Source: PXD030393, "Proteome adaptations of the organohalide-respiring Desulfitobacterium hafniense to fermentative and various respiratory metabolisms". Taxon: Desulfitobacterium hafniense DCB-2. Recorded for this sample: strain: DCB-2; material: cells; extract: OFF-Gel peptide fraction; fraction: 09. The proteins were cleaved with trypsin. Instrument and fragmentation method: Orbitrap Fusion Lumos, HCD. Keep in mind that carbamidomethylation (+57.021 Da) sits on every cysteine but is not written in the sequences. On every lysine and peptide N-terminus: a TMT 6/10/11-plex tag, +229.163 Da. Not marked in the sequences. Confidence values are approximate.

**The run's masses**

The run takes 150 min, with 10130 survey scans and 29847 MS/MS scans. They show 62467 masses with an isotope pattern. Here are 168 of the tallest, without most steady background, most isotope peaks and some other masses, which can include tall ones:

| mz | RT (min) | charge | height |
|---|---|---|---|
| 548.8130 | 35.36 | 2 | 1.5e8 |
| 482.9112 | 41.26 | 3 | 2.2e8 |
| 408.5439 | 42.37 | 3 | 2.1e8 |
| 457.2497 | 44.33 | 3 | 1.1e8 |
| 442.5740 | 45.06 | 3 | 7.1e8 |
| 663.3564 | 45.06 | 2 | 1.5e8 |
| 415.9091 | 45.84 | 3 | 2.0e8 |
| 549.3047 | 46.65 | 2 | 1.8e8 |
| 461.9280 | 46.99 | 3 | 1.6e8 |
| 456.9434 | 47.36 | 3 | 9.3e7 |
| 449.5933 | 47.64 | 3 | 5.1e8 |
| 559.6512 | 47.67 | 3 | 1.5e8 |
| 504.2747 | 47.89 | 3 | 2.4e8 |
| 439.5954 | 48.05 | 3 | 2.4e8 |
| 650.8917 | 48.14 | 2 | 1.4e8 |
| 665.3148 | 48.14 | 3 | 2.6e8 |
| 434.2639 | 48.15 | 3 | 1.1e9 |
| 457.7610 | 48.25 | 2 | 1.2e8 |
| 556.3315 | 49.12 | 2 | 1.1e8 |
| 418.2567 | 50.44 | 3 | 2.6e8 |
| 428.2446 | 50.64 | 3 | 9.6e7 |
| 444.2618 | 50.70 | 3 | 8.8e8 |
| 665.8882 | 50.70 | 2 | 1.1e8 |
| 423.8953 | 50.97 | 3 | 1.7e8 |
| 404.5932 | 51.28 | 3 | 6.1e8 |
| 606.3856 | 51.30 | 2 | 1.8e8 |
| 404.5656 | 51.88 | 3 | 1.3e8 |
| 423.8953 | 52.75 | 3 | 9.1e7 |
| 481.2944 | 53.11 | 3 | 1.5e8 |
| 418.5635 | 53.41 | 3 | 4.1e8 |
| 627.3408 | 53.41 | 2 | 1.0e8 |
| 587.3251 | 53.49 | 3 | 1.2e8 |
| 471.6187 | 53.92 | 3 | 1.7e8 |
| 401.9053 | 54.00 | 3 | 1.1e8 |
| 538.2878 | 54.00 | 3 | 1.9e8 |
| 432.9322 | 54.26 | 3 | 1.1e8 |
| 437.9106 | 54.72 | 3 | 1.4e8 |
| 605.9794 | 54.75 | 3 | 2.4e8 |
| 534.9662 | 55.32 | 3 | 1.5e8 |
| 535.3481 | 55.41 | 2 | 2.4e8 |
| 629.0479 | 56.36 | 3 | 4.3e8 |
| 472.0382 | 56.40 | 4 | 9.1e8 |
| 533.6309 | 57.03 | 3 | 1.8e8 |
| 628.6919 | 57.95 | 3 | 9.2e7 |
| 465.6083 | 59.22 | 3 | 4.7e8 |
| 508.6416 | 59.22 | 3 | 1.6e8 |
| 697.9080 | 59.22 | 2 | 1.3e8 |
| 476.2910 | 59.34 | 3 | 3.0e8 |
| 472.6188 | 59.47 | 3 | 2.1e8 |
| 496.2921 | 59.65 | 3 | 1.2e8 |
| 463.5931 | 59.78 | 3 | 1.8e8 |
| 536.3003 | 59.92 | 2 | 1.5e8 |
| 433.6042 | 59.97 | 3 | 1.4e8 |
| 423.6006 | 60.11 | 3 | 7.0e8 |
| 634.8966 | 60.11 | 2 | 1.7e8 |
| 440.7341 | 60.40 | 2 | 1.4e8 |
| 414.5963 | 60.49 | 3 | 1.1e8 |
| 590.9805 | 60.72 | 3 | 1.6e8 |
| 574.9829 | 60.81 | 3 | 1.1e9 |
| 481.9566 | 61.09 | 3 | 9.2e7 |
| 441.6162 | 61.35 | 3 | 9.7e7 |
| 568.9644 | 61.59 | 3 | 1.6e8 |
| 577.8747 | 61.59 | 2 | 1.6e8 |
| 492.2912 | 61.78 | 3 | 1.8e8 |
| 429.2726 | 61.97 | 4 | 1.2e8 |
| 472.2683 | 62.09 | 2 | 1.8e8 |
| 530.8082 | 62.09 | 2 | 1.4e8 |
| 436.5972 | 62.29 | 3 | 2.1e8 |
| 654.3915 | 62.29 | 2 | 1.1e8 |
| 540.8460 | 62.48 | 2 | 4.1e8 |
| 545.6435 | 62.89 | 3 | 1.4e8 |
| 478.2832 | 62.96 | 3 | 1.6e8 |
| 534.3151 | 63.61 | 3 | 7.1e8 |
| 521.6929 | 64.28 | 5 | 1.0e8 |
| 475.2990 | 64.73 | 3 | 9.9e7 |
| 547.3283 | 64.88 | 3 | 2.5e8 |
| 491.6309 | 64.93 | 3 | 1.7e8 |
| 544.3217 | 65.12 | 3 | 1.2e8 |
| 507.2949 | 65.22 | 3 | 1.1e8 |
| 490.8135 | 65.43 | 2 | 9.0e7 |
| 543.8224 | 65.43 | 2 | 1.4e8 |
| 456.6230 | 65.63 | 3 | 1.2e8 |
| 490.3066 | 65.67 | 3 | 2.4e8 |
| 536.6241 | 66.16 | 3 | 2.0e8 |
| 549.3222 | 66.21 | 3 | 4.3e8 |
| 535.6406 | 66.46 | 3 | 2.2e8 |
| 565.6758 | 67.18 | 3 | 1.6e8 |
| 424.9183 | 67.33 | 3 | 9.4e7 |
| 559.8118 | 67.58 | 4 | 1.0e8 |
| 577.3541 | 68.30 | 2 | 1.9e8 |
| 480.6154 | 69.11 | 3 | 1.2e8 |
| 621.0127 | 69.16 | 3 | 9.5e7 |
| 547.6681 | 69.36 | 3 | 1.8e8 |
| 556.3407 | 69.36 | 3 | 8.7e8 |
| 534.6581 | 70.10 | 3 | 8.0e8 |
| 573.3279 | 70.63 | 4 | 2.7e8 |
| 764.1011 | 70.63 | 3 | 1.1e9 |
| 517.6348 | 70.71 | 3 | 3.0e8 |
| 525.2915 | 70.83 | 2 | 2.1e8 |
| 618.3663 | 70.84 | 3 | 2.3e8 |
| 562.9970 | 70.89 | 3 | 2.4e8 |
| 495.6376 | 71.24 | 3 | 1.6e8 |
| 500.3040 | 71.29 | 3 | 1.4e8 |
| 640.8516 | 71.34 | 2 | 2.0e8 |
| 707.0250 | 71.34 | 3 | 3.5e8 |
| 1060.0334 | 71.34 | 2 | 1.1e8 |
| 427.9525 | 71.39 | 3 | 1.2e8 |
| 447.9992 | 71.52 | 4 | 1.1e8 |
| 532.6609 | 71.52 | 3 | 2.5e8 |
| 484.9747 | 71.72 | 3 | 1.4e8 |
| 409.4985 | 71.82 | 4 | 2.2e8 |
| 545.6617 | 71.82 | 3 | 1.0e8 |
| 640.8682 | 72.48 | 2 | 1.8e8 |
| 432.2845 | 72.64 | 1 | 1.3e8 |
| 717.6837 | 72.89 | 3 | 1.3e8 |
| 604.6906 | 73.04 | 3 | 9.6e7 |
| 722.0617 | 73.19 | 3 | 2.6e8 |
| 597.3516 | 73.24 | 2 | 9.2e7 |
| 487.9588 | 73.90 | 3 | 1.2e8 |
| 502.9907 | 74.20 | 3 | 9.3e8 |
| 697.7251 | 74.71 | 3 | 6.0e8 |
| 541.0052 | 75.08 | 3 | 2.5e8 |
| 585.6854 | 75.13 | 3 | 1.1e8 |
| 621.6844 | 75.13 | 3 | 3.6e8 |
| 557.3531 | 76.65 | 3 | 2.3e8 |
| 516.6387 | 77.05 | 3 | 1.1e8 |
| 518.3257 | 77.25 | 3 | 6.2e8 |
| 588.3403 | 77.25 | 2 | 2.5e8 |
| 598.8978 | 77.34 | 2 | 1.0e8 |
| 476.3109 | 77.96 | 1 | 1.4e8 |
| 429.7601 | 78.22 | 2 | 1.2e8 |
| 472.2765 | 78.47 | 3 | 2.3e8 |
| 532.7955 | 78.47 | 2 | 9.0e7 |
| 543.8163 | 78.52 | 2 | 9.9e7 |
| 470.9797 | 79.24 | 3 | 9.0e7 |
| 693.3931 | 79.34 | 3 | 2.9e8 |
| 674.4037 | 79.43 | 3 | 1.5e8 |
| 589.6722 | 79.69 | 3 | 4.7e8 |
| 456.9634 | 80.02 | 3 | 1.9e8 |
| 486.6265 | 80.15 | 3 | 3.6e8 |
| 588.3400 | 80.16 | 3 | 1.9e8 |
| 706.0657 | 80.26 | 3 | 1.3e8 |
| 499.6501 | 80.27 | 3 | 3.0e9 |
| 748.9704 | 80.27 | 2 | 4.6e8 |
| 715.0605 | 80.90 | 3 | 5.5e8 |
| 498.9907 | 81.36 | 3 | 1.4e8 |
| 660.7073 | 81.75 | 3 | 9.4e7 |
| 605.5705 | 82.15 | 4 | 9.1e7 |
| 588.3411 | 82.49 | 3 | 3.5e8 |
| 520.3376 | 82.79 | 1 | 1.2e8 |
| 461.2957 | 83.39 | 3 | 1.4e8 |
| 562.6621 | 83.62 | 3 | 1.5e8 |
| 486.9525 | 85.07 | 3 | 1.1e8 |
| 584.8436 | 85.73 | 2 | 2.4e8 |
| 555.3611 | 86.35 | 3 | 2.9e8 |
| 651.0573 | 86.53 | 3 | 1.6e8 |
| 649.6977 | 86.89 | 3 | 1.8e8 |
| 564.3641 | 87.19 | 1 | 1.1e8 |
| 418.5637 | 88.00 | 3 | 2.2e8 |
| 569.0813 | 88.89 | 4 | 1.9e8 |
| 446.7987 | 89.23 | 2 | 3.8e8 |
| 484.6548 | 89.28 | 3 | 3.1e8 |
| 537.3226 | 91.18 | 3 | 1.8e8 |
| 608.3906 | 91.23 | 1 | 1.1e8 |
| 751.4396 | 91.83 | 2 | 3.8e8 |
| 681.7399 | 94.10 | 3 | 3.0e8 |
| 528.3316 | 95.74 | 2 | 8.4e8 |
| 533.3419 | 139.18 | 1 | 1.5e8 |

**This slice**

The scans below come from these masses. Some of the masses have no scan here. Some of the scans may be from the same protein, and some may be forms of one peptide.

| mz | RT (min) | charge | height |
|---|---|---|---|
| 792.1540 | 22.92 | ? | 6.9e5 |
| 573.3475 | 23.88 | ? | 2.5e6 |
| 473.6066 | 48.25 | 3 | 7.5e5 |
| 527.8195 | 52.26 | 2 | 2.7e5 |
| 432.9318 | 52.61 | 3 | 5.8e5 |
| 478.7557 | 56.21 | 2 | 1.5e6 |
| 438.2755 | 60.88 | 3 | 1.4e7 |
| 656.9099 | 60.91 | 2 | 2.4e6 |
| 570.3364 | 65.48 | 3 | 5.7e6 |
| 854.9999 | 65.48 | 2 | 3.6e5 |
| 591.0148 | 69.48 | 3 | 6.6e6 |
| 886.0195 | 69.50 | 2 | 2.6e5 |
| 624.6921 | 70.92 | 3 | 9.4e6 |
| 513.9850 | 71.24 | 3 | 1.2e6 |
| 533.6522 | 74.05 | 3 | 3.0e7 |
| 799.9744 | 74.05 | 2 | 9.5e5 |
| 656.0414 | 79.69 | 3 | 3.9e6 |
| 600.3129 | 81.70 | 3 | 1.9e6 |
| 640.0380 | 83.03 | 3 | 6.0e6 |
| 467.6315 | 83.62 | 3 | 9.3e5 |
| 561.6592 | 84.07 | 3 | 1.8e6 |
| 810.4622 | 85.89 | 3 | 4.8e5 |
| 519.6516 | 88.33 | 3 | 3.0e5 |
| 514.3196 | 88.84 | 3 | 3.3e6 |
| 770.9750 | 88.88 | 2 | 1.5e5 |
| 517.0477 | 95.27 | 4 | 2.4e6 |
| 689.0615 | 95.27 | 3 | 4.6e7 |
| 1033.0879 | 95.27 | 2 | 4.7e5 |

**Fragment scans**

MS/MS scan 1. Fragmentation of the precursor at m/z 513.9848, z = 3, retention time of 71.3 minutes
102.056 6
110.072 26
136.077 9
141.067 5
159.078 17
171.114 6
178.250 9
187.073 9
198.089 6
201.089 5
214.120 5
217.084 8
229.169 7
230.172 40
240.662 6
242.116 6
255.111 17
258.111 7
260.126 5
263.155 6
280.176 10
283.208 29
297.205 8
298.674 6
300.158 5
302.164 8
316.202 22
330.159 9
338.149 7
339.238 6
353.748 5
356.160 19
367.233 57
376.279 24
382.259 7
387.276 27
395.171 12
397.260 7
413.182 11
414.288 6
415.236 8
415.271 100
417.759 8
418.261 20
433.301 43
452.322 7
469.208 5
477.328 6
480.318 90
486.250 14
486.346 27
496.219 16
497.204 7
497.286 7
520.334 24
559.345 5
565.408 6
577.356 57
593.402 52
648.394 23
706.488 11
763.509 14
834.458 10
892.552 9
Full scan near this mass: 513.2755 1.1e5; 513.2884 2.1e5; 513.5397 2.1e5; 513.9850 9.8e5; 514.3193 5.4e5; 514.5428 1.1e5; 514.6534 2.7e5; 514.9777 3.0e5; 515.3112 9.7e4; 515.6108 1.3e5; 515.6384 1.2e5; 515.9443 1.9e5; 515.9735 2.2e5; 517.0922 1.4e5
Annotation: 480.318: b2, 577.356: y4, 367.233: b1, 593.402: b3, 433.301: y2, 230.172: cleaved tag, 110.072: H immonium, 520.334: y3, 376.279: y1, 648.394: y5, 159.078: int(GE-CO), 763.509: b5, 706.488: b4, 834.458: y7, 280.176: y4-H2O++, 187.073: int(GE), 892.552: b6, 297.205: b3++, 258.111: int(GEA), 382.259: b5++, 452.322: a2, 240.662: b2++, 102.056: E immonium, 565.408: a3, 171.114: int(LG), 339.238: a1, 201.089: int(EA), 353.748: b4++, 300.158: int(LGE), 559.345: y4-H2O
Ranked matches:
#1 HLILGEAGSGK [0.99]
Protein: Uncharacterized protein (Dhaf_0837, B8FX14)

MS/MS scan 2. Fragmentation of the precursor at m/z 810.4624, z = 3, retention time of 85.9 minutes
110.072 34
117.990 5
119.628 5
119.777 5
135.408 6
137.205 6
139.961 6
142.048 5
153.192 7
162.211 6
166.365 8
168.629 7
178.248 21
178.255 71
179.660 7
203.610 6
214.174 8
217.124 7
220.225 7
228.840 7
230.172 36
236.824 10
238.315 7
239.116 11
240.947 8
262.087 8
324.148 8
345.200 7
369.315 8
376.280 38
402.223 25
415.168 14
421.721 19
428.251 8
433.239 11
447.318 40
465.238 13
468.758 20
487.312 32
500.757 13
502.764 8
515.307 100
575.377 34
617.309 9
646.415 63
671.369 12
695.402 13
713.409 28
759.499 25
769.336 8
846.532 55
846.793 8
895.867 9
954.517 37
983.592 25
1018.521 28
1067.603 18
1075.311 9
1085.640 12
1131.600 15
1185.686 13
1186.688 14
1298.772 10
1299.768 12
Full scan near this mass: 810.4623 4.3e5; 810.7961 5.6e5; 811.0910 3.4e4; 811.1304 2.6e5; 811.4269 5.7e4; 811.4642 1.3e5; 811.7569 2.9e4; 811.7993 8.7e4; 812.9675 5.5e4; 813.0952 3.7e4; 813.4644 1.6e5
Annotation: 515.307: b3, 646.415: y4, 846.532: y6, 447.318: y2, 376.280: y1, 954.517: b8-CH4SO, 230.172: cleaved tag, 575.377: y3, 110.072: H immonium, 487.312: a3, 1018.521: b8, 713.409: b5, 402.223: b2, 983.592: y7, 759.499: y5, 1067.603: b9-CH4SO, 1131.600: b9, 1186.688: y9 isotope, 695.402: b5-H2O, 1185.686: y9, 1299.768: y10 isotope, 239.116: int(TH), 1298.772: y10, 345.200: b1
Ranked matches:
#1 DGIPTM[+15.9949]SAILTTHSIAQAK [0.99]
Protein: Type I restriction enzyme endonuclease subunit (Dhaf_3955, B8FSI0)

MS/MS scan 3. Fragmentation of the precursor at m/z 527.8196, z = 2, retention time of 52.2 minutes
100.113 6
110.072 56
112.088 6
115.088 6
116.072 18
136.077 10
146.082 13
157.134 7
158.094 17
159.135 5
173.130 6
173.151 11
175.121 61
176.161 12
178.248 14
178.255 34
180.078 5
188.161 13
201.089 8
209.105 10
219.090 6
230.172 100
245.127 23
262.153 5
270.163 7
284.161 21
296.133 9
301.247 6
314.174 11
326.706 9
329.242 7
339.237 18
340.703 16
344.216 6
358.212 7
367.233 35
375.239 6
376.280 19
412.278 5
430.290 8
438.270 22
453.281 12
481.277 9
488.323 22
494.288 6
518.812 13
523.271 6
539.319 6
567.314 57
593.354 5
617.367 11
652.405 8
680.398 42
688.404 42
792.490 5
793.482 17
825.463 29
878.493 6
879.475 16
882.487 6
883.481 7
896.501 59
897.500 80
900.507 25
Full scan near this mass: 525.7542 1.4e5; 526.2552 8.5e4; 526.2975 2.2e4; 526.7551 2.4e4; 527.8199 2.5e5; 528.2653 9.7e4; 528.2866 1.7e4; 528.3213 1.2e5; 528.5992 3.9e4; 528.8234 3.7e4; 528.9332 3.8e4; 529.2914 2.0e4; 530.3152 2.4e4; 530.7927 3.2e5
Annotation: 230.172: cleaved tag, 175.121: y1, 567.314: b3, 110.072: H immonium, 688.404: y6, 680.398: b4, 367.233: b1, 245.127: y2-NH3, 488.323: y4, 438.270: b2, 339.237: a1, 793.482: b5, 158.094: y1-NH3, 340.703: b4++, 518.812: prec-H2O++, 314.174: int(AEL), 617.367: y5, 652.405: a4, 201.089: int(AE), 358.212: y3-NH3, 539.319: a3, 112.088: R-NH3 immonium, 375.239: y3, 262.153: y2
Ranked matches:
#1 HAELISR [0.40]
#2 AHELISR [0.35]

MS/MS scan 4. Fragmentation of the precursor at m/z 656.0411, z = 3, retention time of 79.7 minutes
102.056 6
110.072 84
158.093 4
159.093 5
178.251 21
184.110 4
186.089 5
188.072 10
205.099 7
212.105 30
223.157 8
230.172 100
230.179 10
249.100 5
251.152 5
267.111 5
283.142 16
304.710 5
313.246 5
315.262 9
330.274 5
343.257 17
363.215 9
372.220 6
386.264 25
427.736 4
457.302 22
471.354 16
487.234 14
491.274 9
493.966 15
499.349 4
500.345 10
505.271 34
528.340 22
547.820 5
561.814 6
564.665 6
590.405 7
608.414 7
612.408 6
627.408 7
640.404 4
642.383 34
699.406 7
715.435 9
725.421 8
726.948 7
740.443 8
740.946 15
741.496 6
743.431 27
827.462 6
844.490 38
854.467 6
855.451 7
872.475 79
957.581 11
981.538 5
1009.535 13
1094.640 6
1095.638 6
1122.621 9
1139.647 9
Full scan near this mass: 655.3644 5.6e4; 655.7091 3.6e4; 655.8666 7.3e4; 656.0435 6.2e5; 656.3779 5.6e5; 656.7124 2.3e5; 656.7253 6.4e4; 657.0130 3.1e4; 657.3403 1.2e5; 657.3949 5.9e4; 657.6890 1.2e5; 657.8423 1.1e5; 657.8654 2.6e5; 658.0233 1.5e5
Annotation: 230.172: cleaved tag, 110.072: H immonium, 872.475: b6, 844.490: y5, 505.271: b7++, 642.383: b4, 212.105: int(PN), 743.431: b5, 528.340: b3, 457.302: b2, 343.257: b1, 283.142: int(PNA), 471.354: int(LK), 487.234: y4, 1009.535: b7, 957.581: y6, 500.345: a3, 1122.621: b8, 715.435: a5, 315.262: a1, 223.157: int(HL-CO), 725.421: b5-H2O, 740.443: b9++, 608.414: int(HLK), 205.099: y1, 855.451: b6-NH3, 1095.638: y7 isotope, 1094.640: y7, 854.467: b6-H2O, 561.814: b8++, 102.056: E immonium, 827.462: y5-NH3, 267.111: int(EH), 159.093: W immonium, 186.089: int(NA), 547.820: y7++, 251.152: int(HL), 249.100: int(EH-H2O), 981.538: a7, 158.093: int(NA-CO), 184.110: int(PN-CO), 640.404: int(KPNA)
Ranked matches:
#1 INANTEHLKPNAW [0.99]
Protein: Rhodanese domain protein (Dhaf_1225, B8G167)

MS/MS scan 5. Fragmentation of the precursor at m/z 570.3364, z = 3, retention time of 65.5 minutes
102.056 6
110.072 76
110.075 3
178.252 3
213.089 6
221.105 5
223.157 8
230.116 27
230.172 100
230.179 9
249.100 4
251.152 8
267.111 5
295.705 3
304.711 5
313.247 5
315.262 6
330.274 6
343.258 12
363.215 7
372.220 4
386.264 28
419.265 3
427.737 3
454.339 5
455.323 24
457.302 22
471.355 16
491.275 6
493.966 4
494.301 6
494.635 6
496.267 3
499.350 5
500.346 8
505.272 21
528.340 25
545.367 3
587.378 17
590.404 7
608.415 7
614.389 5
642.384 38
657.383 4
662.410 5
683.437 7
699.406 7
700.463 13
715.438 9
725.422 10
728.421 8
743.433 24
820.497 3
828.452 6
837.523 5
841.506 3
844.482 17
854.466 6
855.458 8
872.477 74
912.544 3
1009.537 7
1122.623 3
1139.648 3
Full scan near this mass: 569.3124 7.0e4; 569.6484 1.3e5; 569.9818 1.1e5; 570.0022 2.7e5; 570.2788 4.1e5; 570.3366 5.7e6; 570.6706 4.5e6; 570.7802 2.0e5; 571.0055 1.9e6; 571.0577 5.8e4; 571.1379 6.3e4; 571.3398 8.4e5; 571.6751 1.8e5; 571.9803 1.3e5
Against scan 4, the neutral mass is about 257.11 Da lighter. Shared peaks include scan 4's b2, b3, b4, b5, b6, b7, b7++ and b8. Shifted by that mass, divided by the ion's charge: that scan's y4 to 230.116 (y2 here), y5 to 587.378 (y3 here), y6 to 700.463 (y4 here), y7 to 837.523 (y5 here), y7++ to 419.265 (y5++ here).
Annotation: 230.172: cleaved tag, 110.072: H immonium, 872.477: b6, 642.384: b4, 230.116: y2, 528.340: b3, 455.323: int(KP), 743.433: b5, 457.302: b2, 505.272: b7++, 844.482: a6, 587.378: y3, 471.355: int(LK), 700.463: y4, 343.258: b1, 725.422: b5-H2O, 715.438: a5, 500.346: a3, 223.157: int(HL-CO), 855.458: b6-NH3, 251.152: int(HL), 608.415: int(HLK), 683.437: y4-NH3, 1009.537: b7, 102.056: E immonium, 315.262: a1, 854.466: b6-H2O, 213.089: y2-NH3, 614.389: a4, 837.523: y5, 267.111: int(EH), 249.100: int(EH-H2O), 419.265: y5++, 496.267: b7-H2O++, 820.497: y5-NH3, 1122.623: b8
Ranked matches:
#1 INANTEHLKPN [0.99]
Protein: Rhodanese domain protein (Dhaf_1225, B8G167)

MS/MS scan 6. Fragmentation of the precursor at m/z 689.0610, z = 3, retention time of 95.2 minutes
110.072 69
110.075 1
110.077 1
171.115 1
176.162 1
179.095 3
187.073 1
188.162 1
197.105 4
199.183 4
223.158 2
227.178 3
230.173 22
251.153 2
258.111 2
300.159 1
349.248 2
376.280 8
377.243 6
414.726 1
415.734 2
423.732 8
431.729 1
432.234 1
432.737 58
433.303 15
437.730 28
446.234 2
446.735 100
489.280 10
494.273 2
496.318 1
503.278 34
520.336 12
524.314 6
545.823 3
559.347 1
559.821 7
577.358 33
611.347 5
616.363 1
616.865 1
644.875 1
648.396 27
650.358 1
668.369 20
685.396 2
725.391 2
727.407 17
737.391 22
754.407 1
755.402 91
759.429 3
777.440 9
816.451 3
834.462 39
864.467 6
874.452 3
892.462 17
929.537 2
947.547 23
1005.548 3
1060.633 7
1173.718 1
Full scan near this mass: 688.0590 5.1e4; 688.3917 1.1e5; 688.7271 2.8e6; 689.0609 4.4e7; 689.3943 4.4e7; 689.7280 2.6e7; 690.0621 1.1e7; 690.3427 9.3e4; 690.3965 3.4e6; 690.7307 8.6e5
Compared with scan 1, this peptide measures about 525.23 Da heavier. The peaks in common include scan 1's y1, y2, y3, y4, y5 and y7. Moved by the same mass, divided by the ion's charge: that scan's b1 to 892.462 (b6 here), b2 to 1005.548 (b7 here), b2++ to 503.278 (b7++ here), b3++ to 559.821 (b8++ here), b4++ to 616.363 (b9++ here).
Annotation: 446.735: b6++, 755.402: b5, 110.072: H immonium, 834.462: y7, 503.278: b7++, 577.358: y4, 437.730: b6-H2O++, 648.396: y5, 947.547: y8, 737.391: b5-H2O, 230.173: cleaved tag, 668.369: b4, 727.407: a5, 892.462: b6, 433.303: y2, 520.336: y3, 777.440: y6, 376.280: y1, 1060.633: y9, 559.821: b8++, 377.243: b1, 864.467: a6, 524.314: b2, 611.347: b3, 199.183: int(LI-CO), 759.429: y6-H2O, 1005.548: b7, 816.451: y7-H2O, 874.452: b6-H2O, 227.178: int(LI), 349.248: a1, 494.273: b7-H2O++, 223.158: int(HL-CO), 251.153: int(HL), 258.111: int(GEA), 929.537: y8-H2O, 300.159: int(LGE), 187.073: int(GE), 650.358: b4-H2O, 496.318: a2, 1173.718: y10, 616.865: b9++ isotope, 559.347: y4-H2O, 171.115: int(LG), 644.875: b10++, 616.363: b9++
Ranked matches:
#1 FFSGSHLILGEAGSGK [0.99]
Protein: Uncharacterized protein (Dhaf_0837, B8FX14)

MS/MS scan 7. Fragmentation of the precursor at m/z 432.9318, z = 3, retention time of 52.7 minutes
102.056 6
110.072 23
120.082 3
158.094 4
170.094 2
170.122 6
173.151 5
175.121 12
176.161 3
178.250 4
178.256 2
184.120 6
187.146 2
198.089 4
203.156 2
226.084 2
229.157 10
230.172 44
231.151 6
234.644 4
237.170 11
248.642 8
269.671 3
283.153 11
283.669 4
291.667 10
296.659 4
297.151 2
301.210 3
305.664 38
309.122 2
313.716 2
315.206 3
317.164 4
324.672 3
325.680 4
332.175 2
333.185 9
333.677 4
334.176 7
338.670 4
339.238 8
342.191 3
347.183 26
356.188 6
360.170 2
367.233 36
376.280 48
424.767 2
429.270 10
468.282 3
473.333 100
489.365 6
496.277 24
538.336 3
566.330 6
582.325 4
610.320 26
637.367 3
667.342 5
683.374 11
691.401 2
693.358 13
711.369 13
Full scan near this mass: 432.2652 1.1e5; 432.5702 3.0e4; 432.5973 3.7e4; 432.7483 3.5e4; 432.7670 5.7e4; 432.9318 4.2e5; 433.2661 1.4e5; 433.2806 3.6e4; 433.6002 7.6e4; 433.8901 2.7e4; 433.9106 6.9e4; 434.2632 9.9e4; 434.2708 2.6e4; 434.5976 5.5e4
Annotation: 473.333: y2, 376.280: y1, 230.172: cleaved tag, 305.664: b3++, 367.233: b1, 347.183: b4-H2O++, 610.320: b3, 496.277: b2, 110.072: H immonium, 711.369: b4, 693.358: b4-H2O, 683.374: a4, 237.170: y2++, 248.642: b2++, 339.238: a1, 102.056: E immonium, 356.188: b4++, 184.120: b1++, 582.325: a3, 296.659: b3-H2O++, 468.282: a2, 297.151: b3-NH3++
Ranked matches:
#1 HENTLPK [0.95]
Protein: Uncharacterized protein (Dhaf_2575, B8FV93)

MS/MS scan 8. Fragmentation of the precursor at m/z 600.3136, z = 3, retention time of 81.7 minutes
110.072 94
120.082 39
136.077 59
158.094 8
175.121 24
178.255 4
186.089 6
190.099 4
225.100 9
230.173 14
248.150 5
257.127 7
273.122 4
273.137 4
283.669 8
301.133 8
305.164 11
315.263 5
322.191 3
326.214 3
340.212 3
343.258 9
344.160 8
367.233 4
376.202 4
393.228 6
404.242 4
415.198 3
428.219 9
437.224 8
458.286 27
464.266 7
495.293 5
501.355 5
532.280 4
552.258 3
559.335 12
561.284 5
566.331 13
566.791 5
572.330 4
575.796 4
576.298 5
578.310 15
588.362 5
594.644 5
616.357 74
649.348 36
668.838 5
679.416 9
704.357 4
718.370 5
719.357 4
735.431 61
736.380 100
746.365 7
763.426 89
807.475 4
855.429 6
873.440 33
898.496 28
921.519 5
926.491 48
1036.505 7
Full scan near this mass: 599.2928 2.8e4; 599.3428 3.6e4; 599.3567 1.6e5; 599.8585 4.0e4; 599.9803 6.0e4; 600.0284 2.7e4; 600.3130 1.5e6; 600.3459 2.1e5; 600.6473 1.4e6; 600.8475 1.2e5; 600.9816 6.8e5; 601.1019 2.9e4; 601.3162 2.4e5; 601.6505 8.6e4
Annotation: 736.380: y7, 110.072: H immonium, 763.426: b5, 616.357: b4, 735.431: a5, 136.077: Y immonium, 926.491: b6, 120.082: F immonium, 649.348: y6, 873.440: y8, 898.496: a6, 458.286: b2, 175.121: y1, 578.310: y5, 230.173: cleaved tag, 559.335: b3, 305.164: y2-NH3, 225.100: int(HS), 343.258: b1, 428.219: y8-H2O++, 301.133: int(YH), 158.094: y1-NH3, 437.224: y8++, 344.160: int(SANA), 1036.505: y9, 464.266: y4, 257.127: int(ANA), 186.089: int(AN), 855.429: y8-H2O, 393.228: y3, 315.263: a1, 594.644: prec-NH3+++, 561.284: y5-NH3, 566.791: b8-H2O++, 718.370: y7-H2O, 588.362: a4, 576.298: b8++ isotope, 273.137: int(YH-CO), 575.796: b8++, 376.202: y3-NH3, 719.357: y7-NH3, 273.122: int(SAN), 532.280: b7++, 322.191: y2
Ranked matches:
#1 LDTGFYHSANAAFR [0.99]
Protein: Diguanylate cyclase (Dhaf_3467, B8FQ24)

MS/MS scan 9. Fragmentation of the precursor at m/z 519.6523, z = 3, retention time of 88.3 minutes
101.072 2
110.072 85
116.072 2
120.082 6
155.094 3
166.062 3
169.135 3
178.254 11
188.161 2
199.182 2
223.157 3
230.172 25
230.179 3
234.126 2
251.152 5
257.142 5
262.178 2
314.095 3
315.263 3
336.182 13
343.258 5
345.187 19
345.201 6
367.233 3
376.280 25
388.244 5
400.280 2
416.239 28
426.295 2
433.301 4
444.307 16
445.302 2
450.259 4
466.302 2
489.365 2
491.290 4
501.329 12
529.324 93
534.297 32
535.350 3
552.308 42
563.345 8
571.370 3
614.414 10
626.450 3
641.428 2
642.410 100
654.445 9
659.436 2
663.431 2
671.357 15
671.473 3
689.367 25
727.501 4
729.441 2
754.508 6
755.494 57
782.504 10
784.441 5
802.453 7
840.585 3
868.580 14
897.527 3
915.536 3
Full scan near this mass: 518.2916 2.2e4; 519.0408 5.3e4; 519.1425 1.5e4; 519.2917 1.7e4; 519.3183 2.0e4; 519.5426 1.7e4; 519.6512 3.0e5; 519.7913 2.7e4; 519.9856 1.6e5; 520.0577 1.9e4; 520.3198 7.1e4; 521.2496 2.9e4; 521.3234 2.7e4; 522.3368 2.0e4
Annotation: 642.410: b4, 529.324: b3, 110.072: H immonium, 755.494: b5, 416.239: b2, 376.280: y1, 230.172: cleaved tag, 689.367: y3, 345.187: y3++, 671.357: y3-H2O, 868.580: b6, 501.329: a3, 614.414: a4, 802.453: y4, 345.201: b1, 388.244: a2, 784.441: y4-H2O, 727.501: a5, 314.095: int(H[+15.9949]C), 915.536: y5, 840.585: a6
Ranked matches:
#1 DALILLH[+15.9949]CK [0.90]
Protein: Rhodanese domain protein (Dhaf_1225, B8G167)

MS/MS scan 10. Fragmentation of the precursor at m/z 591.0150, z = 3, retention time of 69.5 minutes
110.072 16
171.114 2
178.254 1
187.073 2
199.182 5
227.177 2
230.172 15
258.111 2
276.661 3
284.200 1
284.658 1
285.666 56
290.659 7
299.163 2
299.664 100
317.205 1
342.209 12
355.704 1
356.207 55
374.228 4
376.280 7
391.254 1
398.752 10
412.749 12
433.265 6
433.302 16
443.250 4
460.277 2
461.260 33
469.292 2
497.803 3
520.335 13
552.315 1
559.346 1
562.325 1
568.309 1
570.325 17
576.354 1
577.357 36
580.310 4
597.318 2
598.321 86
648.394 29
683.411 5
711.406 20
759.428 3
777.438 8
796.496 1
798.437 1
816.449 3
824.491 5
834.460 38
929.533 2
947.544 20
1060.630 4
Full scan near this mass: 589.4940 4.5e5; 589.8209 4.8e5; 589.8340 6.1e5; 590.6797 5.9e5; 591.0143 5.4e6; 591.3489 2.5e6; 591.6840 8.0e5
Relative to scan 1, the neutral mass is about 231.09 Da heavier. Recurring here: scan 1's y1, y2, y3, y4, y5 and y7. Shifted by that mass, divided by the ion's charge: that scan's b1 to 598.321 (b4 here), b2 to 711.406 (b5 here), b2++ to 356.207 (b5++ here), b3 to 824.491 (b6 here), b3++ to 412.749 (b6++ here).
Annotation: 299.664: b4++, 598.321: b4, 356.207: b5++, 834.460: y7, 577.357: y4, 461.260: b3, 648.394: y5, 947.544: y8, 711.406: b5, 570.325: a4, 433.302: y2, 110.072: H immonium, 230.172: cleaved tag, 520.335: y3, 412.749: b6++, 777.438: y6, 376.280: y1, 290.659: b4-H2O++, 433.265: a3, 824.491: b6, 683.411: a5, 199.182: int(LI-CO), 580.310: b4-H2O, 443.250: b3-H2O, 1060.630: y9, 374.228: b2, 816.449: y7-H2O, 759.428: y6-H2O, 497.803: b8++, 227.177: int(LI), 469.292: b7++, 187.073: int(GE), 929.533: y8-H2O, 171.114: int(LG), 258.111: int(GEA), 559.346: y4-H2O, 317.205: b1, 562.325: b9++, 284.200: int(ILG), 796.496: a6
Ranked matches:
#1 SGSHLILGEAGSGK [0.99]
Protein: Uncharacterized protein (Dhaf_0837, B8FX14)

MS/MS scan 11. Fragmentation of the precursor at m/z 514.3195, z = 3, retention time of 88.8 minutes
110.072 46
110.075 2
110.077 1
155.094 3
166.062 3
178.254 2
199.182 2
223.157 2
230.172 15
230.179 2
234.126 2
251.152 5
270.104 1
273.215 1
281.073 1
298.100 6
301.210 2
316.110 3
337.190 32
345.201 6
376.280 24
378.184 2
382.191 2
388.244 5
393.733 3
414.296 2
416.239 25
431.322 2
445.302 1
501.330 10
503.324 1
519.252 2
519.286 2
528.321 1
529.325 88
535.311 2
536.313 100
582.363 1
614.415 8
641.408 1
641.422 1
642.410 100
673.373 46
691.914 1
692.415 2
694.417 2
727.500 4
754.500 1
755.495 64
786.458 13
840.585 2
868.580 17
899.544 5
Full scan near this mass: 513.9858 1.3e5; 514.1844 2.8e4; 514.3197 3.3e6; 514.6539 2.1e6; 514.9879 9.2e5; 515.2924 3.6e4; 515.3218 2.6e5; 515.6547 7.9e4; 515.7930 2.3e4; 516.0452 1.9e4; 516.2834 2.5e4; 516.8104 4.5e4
Relative to scan 9, this peptide measures about 16.00 Da lighter. Recurring here: scan 9's b1, b2, b3, b4, b5, b6 and y1. Shifted by that mass, divided by the ion's charge: that scan's y3 to 673.373, y3++ to 337.190, y4 to 786.458, y5 to 899.544.
Annotation: 642.410: b4, 536.313: y2, 529.325: b3, 755.495: b5, 673.373: y3, 110.072: H immonium, 337.190: y3++, 416.239: b2, 376.280: y1, 868.580: b6, 230.172: cleaved tag, 786.458: y4, 501.330: a3, 614.415: a4, 345.201: b1, 298.100: int(HC), 899.544: y5, 251.152: int(LH), 388.244: a2, 727.500: a5, 393.733: y4++, 223.157: int(LH-CO), 840.585: a6, 519.286: y2-NH3, 270.104: int(HC-CO), 503.324: b7++
Ranked matches:
#1 DALILLHCK [0.99]
Protein: Rhodanese domain protein (Dhaf_1225, B8G167)

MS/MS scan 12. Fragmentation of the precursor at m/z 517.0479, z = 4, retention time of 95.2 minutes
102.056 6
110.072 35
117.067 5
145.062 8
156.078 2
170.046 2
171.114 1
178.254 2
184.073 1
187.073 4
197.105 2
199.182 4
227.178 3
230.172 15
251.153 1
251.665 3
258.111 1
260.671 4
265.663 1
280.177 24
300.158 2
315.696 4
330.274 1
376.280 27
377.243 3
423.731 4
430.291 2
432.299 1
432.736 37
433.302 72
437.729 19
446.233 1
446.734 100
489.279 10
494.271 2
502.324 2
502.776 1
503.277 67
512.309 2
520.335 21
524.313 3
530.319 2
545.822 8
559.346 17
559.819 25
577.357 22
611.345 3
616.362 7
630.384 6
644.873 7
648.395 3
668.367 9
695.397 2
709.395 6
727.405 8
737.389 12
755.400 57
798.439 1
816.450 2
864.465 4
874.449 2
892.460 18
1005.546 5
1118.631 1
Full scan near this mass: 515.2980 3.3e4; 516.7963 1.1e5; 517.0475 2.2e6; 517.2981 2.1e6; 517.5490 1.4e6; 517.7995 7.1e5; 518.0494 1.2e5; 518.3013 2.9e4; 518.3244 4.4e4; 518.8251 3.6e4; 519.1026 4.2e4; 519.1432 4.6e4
Same neutral mass as scan 6, at another charge and at about the same time. The peaks in common include that scan's b8++, b9++, b10++, y1, y2, y3, y4 and y5.
Annotation: 446.734: b6++, 433.302: y2, 503.277: b7++, 755.400: b5, 110.072: H immonium, 376.280: y1, 559.819: b8++, 280.177: y4-H2O++, 577.357: y4, 520.335: y3, 437.729: b6-H2O++, 892.460: b6, 559.346: y4-H2O, 230.172: cleaved tag, 737.389: b5-H2O, 668.367: b4, 145.062: int(SG), 727.405: a5, 616.362: b9++, 644.873: b10++, 709.395: b11++, 630.384: y5-H2O, 102.056: E immonium, 117.067: int(SG-CO), 1005.546: b7, 260.671: y3++, 864.465: a6, 187.073: int(GE), 199.182: int(LI-CO), 315.696: y5-H2O++, 377.243: b1, 611.345: b3, 251.665: y3-H2O++, 524.313: b2, 648.395: y5, 227.178: int(LI), 502.324: y3-H2O, 494.271: b7-H2O++, 816.450: y7-H2O, 874.449: b6-H2O, 300.158: int(LGE), 258.111: int(GEA), 171.114: int(LG), 1118.631: b8, 251.153: int(HL)
Ranked matches:
#1 FFSGSHLILGEAGSGK [0.99]
Protein: Uncharacterized protein (Dhaf_0837, B8FX14)

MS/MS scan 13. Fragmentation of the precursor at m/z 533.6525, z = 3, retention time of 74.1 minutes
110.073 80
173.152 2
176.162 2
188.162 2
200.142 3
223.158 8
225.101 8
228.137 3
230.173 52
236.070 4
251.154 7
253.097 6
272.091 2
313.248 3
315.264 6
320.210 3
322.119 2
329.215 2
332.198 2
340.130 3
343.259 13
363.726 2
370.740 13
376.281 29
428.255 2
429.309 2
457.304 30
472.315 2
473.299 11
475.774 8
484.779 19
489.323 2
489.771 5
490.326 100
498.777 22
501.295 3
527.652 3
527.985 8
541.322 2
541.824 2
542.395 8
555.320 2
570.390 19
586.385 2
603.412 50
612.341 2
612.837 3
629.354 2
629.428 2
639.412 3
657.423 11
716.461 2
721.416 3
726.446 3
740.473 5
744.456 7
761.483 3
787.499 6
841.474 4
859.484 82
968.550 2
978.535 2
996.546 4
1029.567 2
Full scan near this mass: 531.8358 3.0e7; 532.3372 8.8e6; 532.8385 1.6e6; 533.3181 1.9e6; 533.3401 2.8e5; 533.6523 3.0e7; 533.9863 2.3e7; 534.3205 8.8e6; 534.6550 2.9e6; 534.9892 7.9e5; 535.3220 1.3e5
Annotation: 490.326: y2, 859.484: b6, 110.073: H immonium, 230.173: cleaved tag, 603.412: y3, 457.304: b2, 376.281: y1, 498.777: b7++, 570.390: b3, 343.259: b1, 370.740: y4++, 657.423: b4, 473.299: y2-NH3, 542.395: a3, 223.158: int(HL-CO), 225.101: int(DH-CO), 744.456: b5, 251.154: int(HL), 315.264: a1, 253.097: int(DH), 489.771: b7-H2O++, 740.473: y4, 841.474: b6-H2O, 996.546: b7, 527.652: prec-H2O+++, 228.137: int(NL), 200.142: int(NL-CO), 639.412: b4-H2O, 726.446: b5-H2O, 340.130: int(SDH), 716.461: a5, 1029.567: y7, 429.309: a2, 555.320: b8++, 629.428: a4, 322.119: int(SDH-H2O), 586.385: y3-NH3, 978.535: b7-H2O, 472.315: y2-H2O, 612.341: b9++, 428.255: y5++, 968.550: a7
Ranked matches:
#1 LNLSSDHLNK [0.99]
Protein: Diguanylate cyclase (Dhaf_3467, B8FQ24)

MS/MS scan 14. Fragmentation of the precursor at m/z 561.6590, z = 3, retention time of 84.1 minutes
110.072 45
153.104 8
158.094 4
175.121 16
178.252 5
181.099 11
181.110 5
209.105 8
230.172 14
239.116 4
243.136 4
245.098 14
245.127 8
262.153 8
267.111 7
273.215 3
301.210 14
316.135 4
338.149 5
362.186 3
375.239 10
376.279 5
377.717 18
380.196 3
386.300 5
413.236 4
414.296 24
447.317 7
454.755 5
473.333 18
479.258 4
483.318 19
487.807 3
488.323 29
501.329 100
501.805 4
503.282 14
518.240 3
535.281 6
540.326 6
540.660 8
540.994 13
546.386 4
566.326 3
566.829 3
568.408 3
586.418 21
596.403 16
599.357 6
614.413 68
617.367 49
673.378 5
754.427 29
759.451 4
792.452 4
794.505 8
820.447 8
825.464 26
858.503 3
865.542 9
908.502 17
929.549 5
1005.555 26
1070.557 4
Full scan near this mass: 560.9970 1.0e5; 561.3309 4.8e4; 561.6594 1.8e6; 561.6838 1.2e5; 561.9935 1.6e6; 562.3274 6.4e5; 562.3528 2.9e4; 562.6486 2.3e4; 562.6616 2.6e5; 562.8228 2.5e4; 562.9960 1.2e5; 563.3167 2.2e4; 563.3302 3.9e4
Annotation: 501.329: b3, 614.413: b4, 617.367: y5, 110.072: H immonium, 488.323: y4, 754.427: y6, 1005.555: y9-CH4SO, 825.464: y7, 414.296: b2, 586.418: a4, 483.318: b3-H2O, 473.333: a3, 377.717: y6++, 908.502: y8-CH4SO, 175.121: y1, 596.403: b4-H2O, 245.098: int(PM[+15.9949]), 230.172: cleaved tag, 503.282: y9-CH4SO++, 301.210: b1, 540.994: prec-CH4SO+++ 2nd isotope, 375.239: y3, 865.542: b7-CH4SO, 794.505: b6-CH4SO, 245.127: y2-NH3, 209.105: int(AH), 262.153: y2, 540.660: prec-CH4SO+++ isotope, 267.111: int(HE), 540.326: prec-CH4SO+++, 535.281: y9++, 599.357: y5-H2O, 181.110: int(AH-CO), 386.300: a2, 338.149: int(AHE), 929.549: b7, 158.094: y1-NH3, 413.236: y7++, 239.116: int(HE-CO), 316.135: int(PM[+15.9949]A), 243.136: int(EL), 273.215: a1, 380.196: int(HEL), 858.503: b6, 362.186: int(HEL-H2O)
Ranked matches:
#1 ALSIPM[+15.9949]AHELISR [0.99]
Protein: Type I restriction enzyme endonuclease subunit (Dhaf_3955, B8FSI0)

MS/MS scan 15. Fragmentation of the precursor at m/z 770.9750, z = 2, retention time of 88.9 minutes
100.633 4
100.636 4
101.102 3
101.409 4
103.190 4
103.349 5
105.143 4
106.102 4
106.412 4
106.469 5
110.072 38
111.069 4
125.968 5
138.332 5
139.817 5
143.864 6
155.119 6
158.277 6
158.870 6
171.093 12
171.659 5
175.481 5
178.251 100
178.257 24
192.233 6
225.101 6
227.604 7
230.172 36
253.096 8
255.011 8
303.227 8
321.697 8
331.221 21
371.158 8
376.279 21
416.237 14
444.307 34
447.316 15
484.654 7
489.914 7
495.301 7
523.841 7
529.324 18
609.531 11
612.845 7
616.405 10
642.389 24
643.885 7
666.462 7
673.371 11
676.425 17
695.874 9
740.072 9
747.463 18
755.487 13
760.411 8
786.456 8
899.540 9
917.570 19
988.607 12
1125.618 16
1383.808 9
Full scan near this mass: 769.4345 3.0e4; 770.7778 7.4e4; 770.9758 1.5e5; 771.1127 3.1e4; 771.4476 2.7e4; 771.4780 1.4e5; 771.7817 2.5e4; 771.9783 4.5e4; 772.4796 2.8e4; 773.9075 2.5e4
Same neutral mass as scan 11, at another charge and at about the same time. The peaks in common include that scan's b2, b3, b5, y1, y3, y4 and y5.
Annotation: 110.072: H immonium, 230.172: cleaved tag, 376.279: y1, 529.324: b3, 416.237: b2, 755.487: b5, 673.371: y3, 899.540: y5, 786.456: y4
Ranked matches:
#1 DALILLHCK [0.99]
Protein: Rhodanese domain protein (Dhaf_1225, B8G167)

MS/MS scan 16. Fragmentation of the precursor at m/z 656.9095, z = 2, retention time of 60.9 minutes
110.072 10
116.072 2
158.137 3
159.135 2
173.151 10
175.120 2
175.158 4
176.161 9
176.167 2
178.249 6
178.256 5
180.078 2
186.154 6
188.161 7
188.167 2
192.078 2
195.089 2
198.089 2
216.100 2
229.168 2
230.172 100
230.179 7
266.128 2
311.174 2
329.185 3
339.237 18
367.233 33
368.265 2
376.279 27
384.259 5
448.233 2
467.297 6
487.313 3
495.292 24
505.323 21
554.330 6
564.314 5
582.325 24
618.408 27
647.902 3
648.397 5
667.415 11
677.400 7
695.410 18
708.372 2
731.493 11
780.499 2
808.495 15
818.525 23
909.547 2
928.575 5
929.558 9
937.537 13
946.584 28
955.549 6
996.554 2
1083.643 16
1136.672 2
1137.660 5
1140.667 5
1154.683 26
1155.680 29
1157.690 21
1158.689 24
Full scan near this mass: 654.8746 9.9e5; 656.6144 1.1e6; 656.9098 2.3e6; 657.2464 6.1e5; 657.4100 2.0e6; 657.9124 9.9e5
Annotation: 230.172: cleaved tag, 367.233: b1, 946.584: y6, 376.279: y1, 618.408: y3, 495.292: b2, 582.325: b3, 818.525: y5, 505.323: y2, 339.237: a1, 695.410: b4, 808.495: b5, 937.537: b6, 731.493: y4, 667.415: a4, 110.072: H immonium, 929.558: y6-NH3, 677.400: b4-H2O, 554.330: a3, 467.297: a2, 648.397: prec-NH3++, 928.575: y6-H2O, 564.314: b3-H2O, 647.902: prec-H2O++, 329.185: int(QSI), 487.313: y2-H2O, 216.100: int(QS), 311.174: int(QSI-H2O), 780.499: a5, 909.547: a6, 198.089: int(QS-H2O)
Ranked matches:
#1 HQSILEK [0.99]
Protein: Type I restriction enzyme endonuclease subunit (Dhaf_3955, B8FSI0)

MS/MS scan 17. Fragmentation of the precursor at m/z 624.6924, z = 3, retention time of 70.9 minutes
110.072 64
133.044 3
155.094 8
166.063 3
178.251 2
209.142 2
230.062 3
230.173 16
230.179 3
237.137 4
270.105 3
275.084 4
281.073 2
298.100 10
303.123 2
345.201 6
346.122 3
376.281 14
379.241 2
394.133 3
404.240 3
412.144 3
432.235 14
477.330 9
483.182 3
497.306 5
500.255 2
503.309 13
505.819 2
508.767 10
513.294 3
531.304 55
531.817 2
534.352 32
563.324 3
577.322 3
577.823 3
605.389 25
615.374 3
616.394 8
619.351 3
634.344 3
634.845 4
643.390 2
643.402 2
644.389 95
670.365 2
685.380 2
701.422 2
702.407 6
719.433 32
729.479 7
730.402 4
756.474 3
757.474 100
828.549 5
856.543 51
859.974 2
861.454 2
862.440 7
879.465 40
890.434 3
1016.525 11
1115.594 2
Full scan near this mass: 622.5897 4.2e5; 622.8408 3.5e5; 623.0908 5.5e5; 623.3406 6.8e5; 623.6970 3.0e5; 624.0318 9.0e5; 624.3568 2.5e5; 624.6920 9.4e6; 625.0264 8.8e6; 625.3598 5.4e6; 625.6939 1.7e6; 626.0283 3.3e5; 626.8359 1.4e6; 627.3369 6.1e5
Annotation: 757.474: b5, 644.389: b4, 110.072: H immonium, 531.304: b3, 856.543: b6, 879.465: y6, 719.433: y5, 534.352: y3, 605.389: y4, 230.173: cleaved tag, 376.281: y1, 432.235: b2, 503.309: a3, 1016.525: y7, 508.767: y7++, 298.100: int(HC), 477.330: y2, 616.394: a4, 729.479: a5, 862.440: y6-NH3, 702.407: y5-NH3, 345.201: b1, 497.306: b7++, 828.549: a6, 275.084: int(CN), 237.137: int(VH), 634.845: b9++ isotope, 270.105: int(HC-CO), 634.344: b9++, 412.144: int(HCN), 133.044: C(cam) immonium, 483.182: int(HCNA), 346.122: int(CNA), 513.294: b3-H2O, 577.823: b8++ isotope, 577.322: b8++, 404.240: a2, 1115.594: y8, 861.454: y6-H2O, 209.142: int(VH-CO), 500.255: y7-NH3++, 701.422: y5-H2O
Ranked matches:
#1 DSVILVHCNAGTK [0.99]
Protein: Rhodanese domain protein (Dhaf_1225, B8G167)

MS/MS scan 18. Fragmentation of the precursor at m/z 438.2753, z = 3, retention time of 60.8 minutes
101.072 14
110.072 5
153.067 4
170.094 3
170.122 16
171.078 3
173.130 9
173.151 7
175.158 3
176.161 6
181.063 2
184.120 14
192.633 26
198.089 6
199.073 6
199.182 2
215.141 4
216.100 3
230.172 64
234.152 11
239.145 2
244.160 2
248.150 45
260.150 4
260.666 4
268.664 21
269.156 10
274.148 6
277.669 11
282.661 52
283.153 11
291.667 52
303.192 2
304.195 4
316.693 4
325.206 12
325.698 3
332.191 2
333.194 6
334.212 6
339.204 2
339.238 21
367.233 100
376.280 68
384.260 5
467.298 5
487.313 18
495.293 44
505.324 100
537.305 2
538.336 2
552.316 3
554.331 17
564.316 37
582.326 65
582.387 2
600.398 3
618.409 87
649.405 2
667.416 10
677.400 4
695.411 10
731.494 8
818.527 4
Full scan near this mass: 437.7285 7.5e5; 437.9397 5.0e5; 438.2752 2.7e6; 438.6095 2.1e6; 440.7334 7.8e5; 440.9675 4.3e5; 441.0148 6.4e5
The same neutral mass as scan 16, at another charge and at about the same time. Recurring here: scan 16's b2, b3, b4, y1, y2, y3, y4 and y5.
Annotation: 505.324: y2, 367.233: b1, 618.409: y3, 376.280: y1, 582.326: b3, 230.172: cleaved tag, 282.661: b3-H2O++, 291.667: b3++, 248.150: b2++, 495.293: b2, 564.316: b3-H2O, 339.238: a1, 487.313: y2-H2O, 554.331: a3, 101.072: Q immonium, 184.120: b1++, 283.153: b3-NH3++, 695.411: b4, 667.416: a4, 731.494: y4, 198.089: int(QS-H2O), 467.298: a2, 110.072: H immonium, 818.527: y5, 677.400: b4-H2O, 600.398: y3-H2O, 216.100: int(QS), 244.160: y2-H2O++, 339.204: b4-H2O++, 239.145: b2-H2O++
Ranked matches:
#1 HQSILEK [0.99]
Protein: Type I restriction enzyme endonuclease subunit (Dhaf_3955, B8FSI0)

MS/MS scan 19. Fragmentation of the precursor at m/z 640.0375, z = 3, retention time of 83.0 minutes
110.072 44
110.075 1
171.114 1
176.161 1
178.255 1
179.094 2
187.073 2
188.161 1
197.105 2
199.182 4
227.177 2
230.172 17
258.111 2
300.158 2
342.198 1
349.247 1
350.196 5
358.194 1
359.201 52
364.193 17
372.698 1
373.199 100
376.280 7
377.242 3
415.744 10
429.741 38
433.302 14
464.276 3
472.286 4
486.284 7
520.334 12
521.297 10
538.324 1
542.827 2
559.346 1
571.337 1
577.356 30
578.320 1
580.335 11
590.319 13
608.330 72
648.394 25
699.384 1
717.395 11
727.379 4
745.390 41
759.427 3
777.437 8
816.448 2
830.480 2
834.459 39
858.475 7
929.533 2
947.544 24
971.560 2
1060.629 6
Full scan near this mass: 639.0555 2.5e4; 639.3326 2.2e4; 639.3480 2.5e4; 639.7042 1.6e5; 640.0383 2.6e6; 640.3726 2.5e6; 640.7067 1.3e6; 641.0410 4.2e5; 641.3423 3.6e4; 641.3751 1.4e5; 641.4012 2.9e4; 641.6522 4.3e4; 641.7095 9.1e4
Against scan 10, this peptide measures about 147.07 Da heavier. The peaks in common include scan 10's y2, y3, y4, y5, y6, y7, y8 and y9. Moved by the same mass, divided by the ion's charge: scan 10's b1 to 464.276 (b2 here), b2 to 521.297 (b3 here), b3 to 608.330 (b4 here), b4 to 745.390 (b5 here), b4++ to 373.199 (b5++ here).
Annotation: 373.199: b5++, 608.330: b4, 110.072: H immonium, 745.390: b5, 834.459: y7, 429.741: b6++, 577.356: y4, 648.394: y5, 947.544: y8, 230.172: cleaved tag, 364.193: b5-H2O++, 433.302: y2, 590.319: b4-H2O, 520.334: y3, 717.395: a5, 580.335: a4, 521.297: b3, 777.437: y6, 486.284: b7++, 858.475: b6, 376.280: y1, 1060.629: y9, 199.182: int(LI-CO), 727.379: b5-H2O, 464.276: b2, 759.427: y6-H2O, 377.242: b1, 816.448: y7-H2O, 227.177: int(LI), 830.480: a6, 300.158: int(LGE), 187.073: int(GE), 971.560: b7, 542.827: b8++, 929.533: y8-H2O, 258.111: int(GEA), 559.346: y4-H2O, 171.114: int(LG), 349.247: a1, 571.337: b9++
Ranked matches:
#1 FSGSHLILGEAGSGK [0.99]
Protein: Uncharacterized protein (Dhaf_0837, B8FX14)

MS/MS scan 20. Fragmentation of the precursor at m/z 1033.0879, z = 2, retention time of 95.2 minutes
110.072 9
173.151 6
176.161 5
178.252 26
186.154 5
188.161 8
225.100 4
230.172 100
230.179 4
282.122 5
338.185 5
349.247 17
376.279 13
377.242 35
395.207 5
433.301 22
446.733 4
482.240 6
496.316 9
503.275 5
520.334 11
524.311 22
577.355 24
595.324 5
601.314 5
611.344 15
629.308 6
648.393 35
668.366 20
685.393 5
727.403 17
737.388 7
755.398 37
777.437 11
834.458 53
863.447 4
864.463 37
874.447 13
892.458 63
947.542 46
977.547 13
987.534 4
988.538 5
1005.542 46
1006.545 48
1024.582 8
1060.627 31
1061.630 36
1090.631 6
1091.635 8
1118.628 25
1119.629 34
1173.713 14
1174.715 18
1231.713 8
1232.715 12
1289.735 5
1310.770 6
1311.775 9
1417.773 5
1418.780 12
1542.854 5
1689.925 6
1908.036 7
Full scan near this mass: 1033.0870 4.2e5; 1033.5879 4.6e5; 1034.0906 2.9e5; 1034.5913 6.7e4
The same neutral mass as scan 6, in a different charge state and at about the same time. Shared peaks include scan 6's y3, y4, y5, y6, y7, y8, y9 and y10.
Annotation: 230.172: cleaved tag, 892.458: b6, 834.458: y7, 1006.545: b7 isotope, 947.542: y8, 1005.542: b7, 864.463: a6, 755.398: b5, 1061.630: y9 isotope, 377.242: b1, 648.393: y5, 1119.629: b8 isotope, 1060.627: y9, 1118.628: b8, 577.355: y4, 524.311: b2, 433.301: y2, 668.366: b4, 1174.715: y10 isotope, 727.403: a5, 349.247: a1, 611.344: b3, 1173.713: y10, 977.547: a7, 376.279: y1, 874.447: b6-H2O, 777.437: y6, 520.334: y3, 496.316: a2, 110.072: H immonium, 1311.775: y11 isotope, 1024.582: prec-NH3++, 1231.713: b9, 737.388: b5-H2O, 1310.770: y11, 1090.631: a8, 1417.773: b11, 338.185: int(SHL), 988.538: b7-H2O isotope, 282.122: int(GSH), 395.207: int(GSHL), 225.100: int(SH), 987.534: b7-H2O
Ranked matches:
#1 FFSGSHLILGEAGSGK [0.99]
Protein: Uncharacterized protein (Dhaf_0837, B8FX14)

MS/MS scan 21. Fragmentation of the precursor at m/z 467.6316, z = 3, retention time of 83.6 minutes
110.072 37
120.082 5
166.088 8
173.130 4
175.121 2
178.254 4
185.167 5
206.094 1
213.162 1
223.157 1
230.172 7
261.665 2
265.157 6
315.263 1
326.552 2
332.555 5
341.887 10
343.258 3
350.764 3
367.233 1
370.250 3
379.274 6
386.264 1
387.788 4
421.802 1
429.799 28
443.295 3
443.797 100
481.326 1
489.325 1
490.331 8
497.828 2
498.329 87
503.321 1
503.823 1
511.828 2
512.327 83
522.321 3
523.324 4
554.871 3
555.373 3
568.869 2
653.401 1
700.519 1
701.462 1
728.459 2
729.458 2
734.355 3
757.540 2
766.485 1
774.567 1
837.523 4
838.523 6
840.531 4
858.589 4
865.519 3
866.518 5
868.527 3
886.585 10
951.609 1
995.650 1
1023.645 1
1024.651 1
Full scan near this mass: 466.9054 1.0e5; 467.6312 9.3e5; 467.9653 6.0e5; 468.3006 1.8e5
Annotation: 443.797: b4++, 512.327: b5++, 110.072: H immonium, 886.585: b4, 166.088: y1, 230.172: cleaved tag, 379.274: b3++, 265.157: y2, 120.082: F immonium, 185.167: int(IV-CO), 858.589: a4, 343.258: b1, 350.764: b2++, 568.869: b6++, 757.540: b3, 315.263: a1, 700.519: b2, 995.650: a5, 503.321: b5-H2O++, 213.162: int(IV), 1024.651: b5 isotope, 1023.645: b5
Ranked matches:
#1 LKGEHIVF [0.99]
Protein: Type I restriction enzyme endonuclease subunit (Dhaf_3955, B8FSI0)

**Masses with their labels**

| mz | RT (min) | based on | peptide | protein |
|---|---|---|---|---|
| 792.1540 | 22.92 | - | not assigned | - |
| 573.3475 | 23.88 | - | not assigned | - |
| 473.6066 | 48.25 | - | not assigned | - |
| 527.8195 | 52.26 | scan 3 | HAELISR (only a guess) | - |
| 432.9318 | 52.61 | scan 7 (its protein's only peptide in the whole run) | HENTLPK | Uncharacterized protein (B8FV93) (rests on one peptide) |
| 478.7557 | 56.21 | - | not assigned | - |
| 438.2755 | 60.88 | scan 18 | HQSILEK | Type I restriction enzyme endonuclease subunit (B8FSI0) |
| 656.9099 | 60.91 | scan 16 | HQSILEK | Type I restriction enzyme endonuclease subunit (B8FSI0) |
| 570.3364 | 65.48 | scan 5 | INANTEHLKPN | Rhodanese domain protein (B8G167) |
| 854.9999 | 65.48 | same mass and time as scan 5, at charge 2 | INANTEHLKPN | Rhodanese domain protein (B8G167) |
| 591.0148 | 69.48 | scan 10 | SGSHLILGEAGSGK | Uncharacterized protein (B8FX14) |
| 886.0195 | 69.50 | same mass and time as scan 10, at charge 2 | SGSHLILGEAGSGK | Uncharacterized protein (B8FX14) |
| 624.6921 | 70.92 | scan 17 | DSVILVHCNAGTK | Rhodanese domain protein (B8G167) |
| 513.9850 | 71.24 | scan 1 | HLILGEAGSGK | Uncharacterized protein (B8FX14) |
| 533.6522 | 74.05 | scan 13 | LNLSSDHLNK | Diguanylate cyclase (B8FQ24) |
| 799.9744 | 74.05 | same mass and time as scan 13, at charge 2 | LNLSSDHLNK | Diguanylate cyclase (B8FQ24) |
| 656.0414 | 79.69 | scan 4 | INANTEHLKPNAW | Rhodanese domain protein (B8G167) |
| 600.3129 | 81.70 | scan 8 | LDTGFYHSANAAFR | Diguanylate cyclase (B8FQ24) |
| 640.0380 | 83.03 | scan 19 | FSGSHLILGEAGSGK | Uncharacterized protein (B8FX14) |
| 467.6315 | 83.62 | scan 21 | LKGEHIVF | Type I restriction enzyme endonuclease subunit (B8FSI0) |
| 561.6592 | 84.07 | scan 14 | ALSIPM[+15.9949]AHELISR | Type I restriction enzyme endonuclease subunit (B8FSI0) |
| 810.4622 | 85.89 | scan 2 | DGIPTM[+15.9949]SAILTTHSIAQAK | Type I restriction enzyme endonuclease subunit (B8FSI0) |
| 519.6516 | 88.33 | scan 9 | DALILLH[+15.9949]CK | Rhodanese domain protein (B8G167) |
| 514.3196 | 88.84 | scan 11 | DALILLHCK | Rhodanese domain protein (B8G167) |
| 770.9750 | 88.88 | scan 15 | DALILLHCK | Rhodanese domain protein (B8G167) |
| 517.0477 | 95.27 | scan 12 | FFSGSHLILGEAGSGK | Uncharacterized protein (B8FX14) |
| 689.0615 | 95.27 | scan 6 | FFSGSHLILGEAGSGK | Uncharacterized protein (B8FX14) |
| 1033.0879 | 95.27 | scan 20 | FFSGSHLILGEAGSGK | Uncharacterized protein (B8FX14) |

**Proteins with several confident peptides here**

- Scans 1, 6, 10, 12, 19 and 20: 4 peptides of Uncharacterized protein (Dhaf_0837, B8FX14). These scans cover residues 11-26 of its 234 residues.
- Scans 2, 14, 16, 18 and 21: 4 peptides of Type I restriction enzyme endonuclease subunit (Dhaf_3955, B8FSI0). These scans cover residues 235-247, 403-410, 553-559 and 564-582 of its 1042 residues.
- Scans 4, 5, 9, 11, 15 and 17: 4 peptides of Rhodanese domain protein (Dhaf_1225, B8G167). These scans cover residues 119-127, 167-179 and 238-250 of its 284 residues.
- Scans 8 and 13: 2 peptides of Diguanylate cyclase (Dhaf_3467, B8FQ24). These scans cover residues 43-66 of its 284 residues.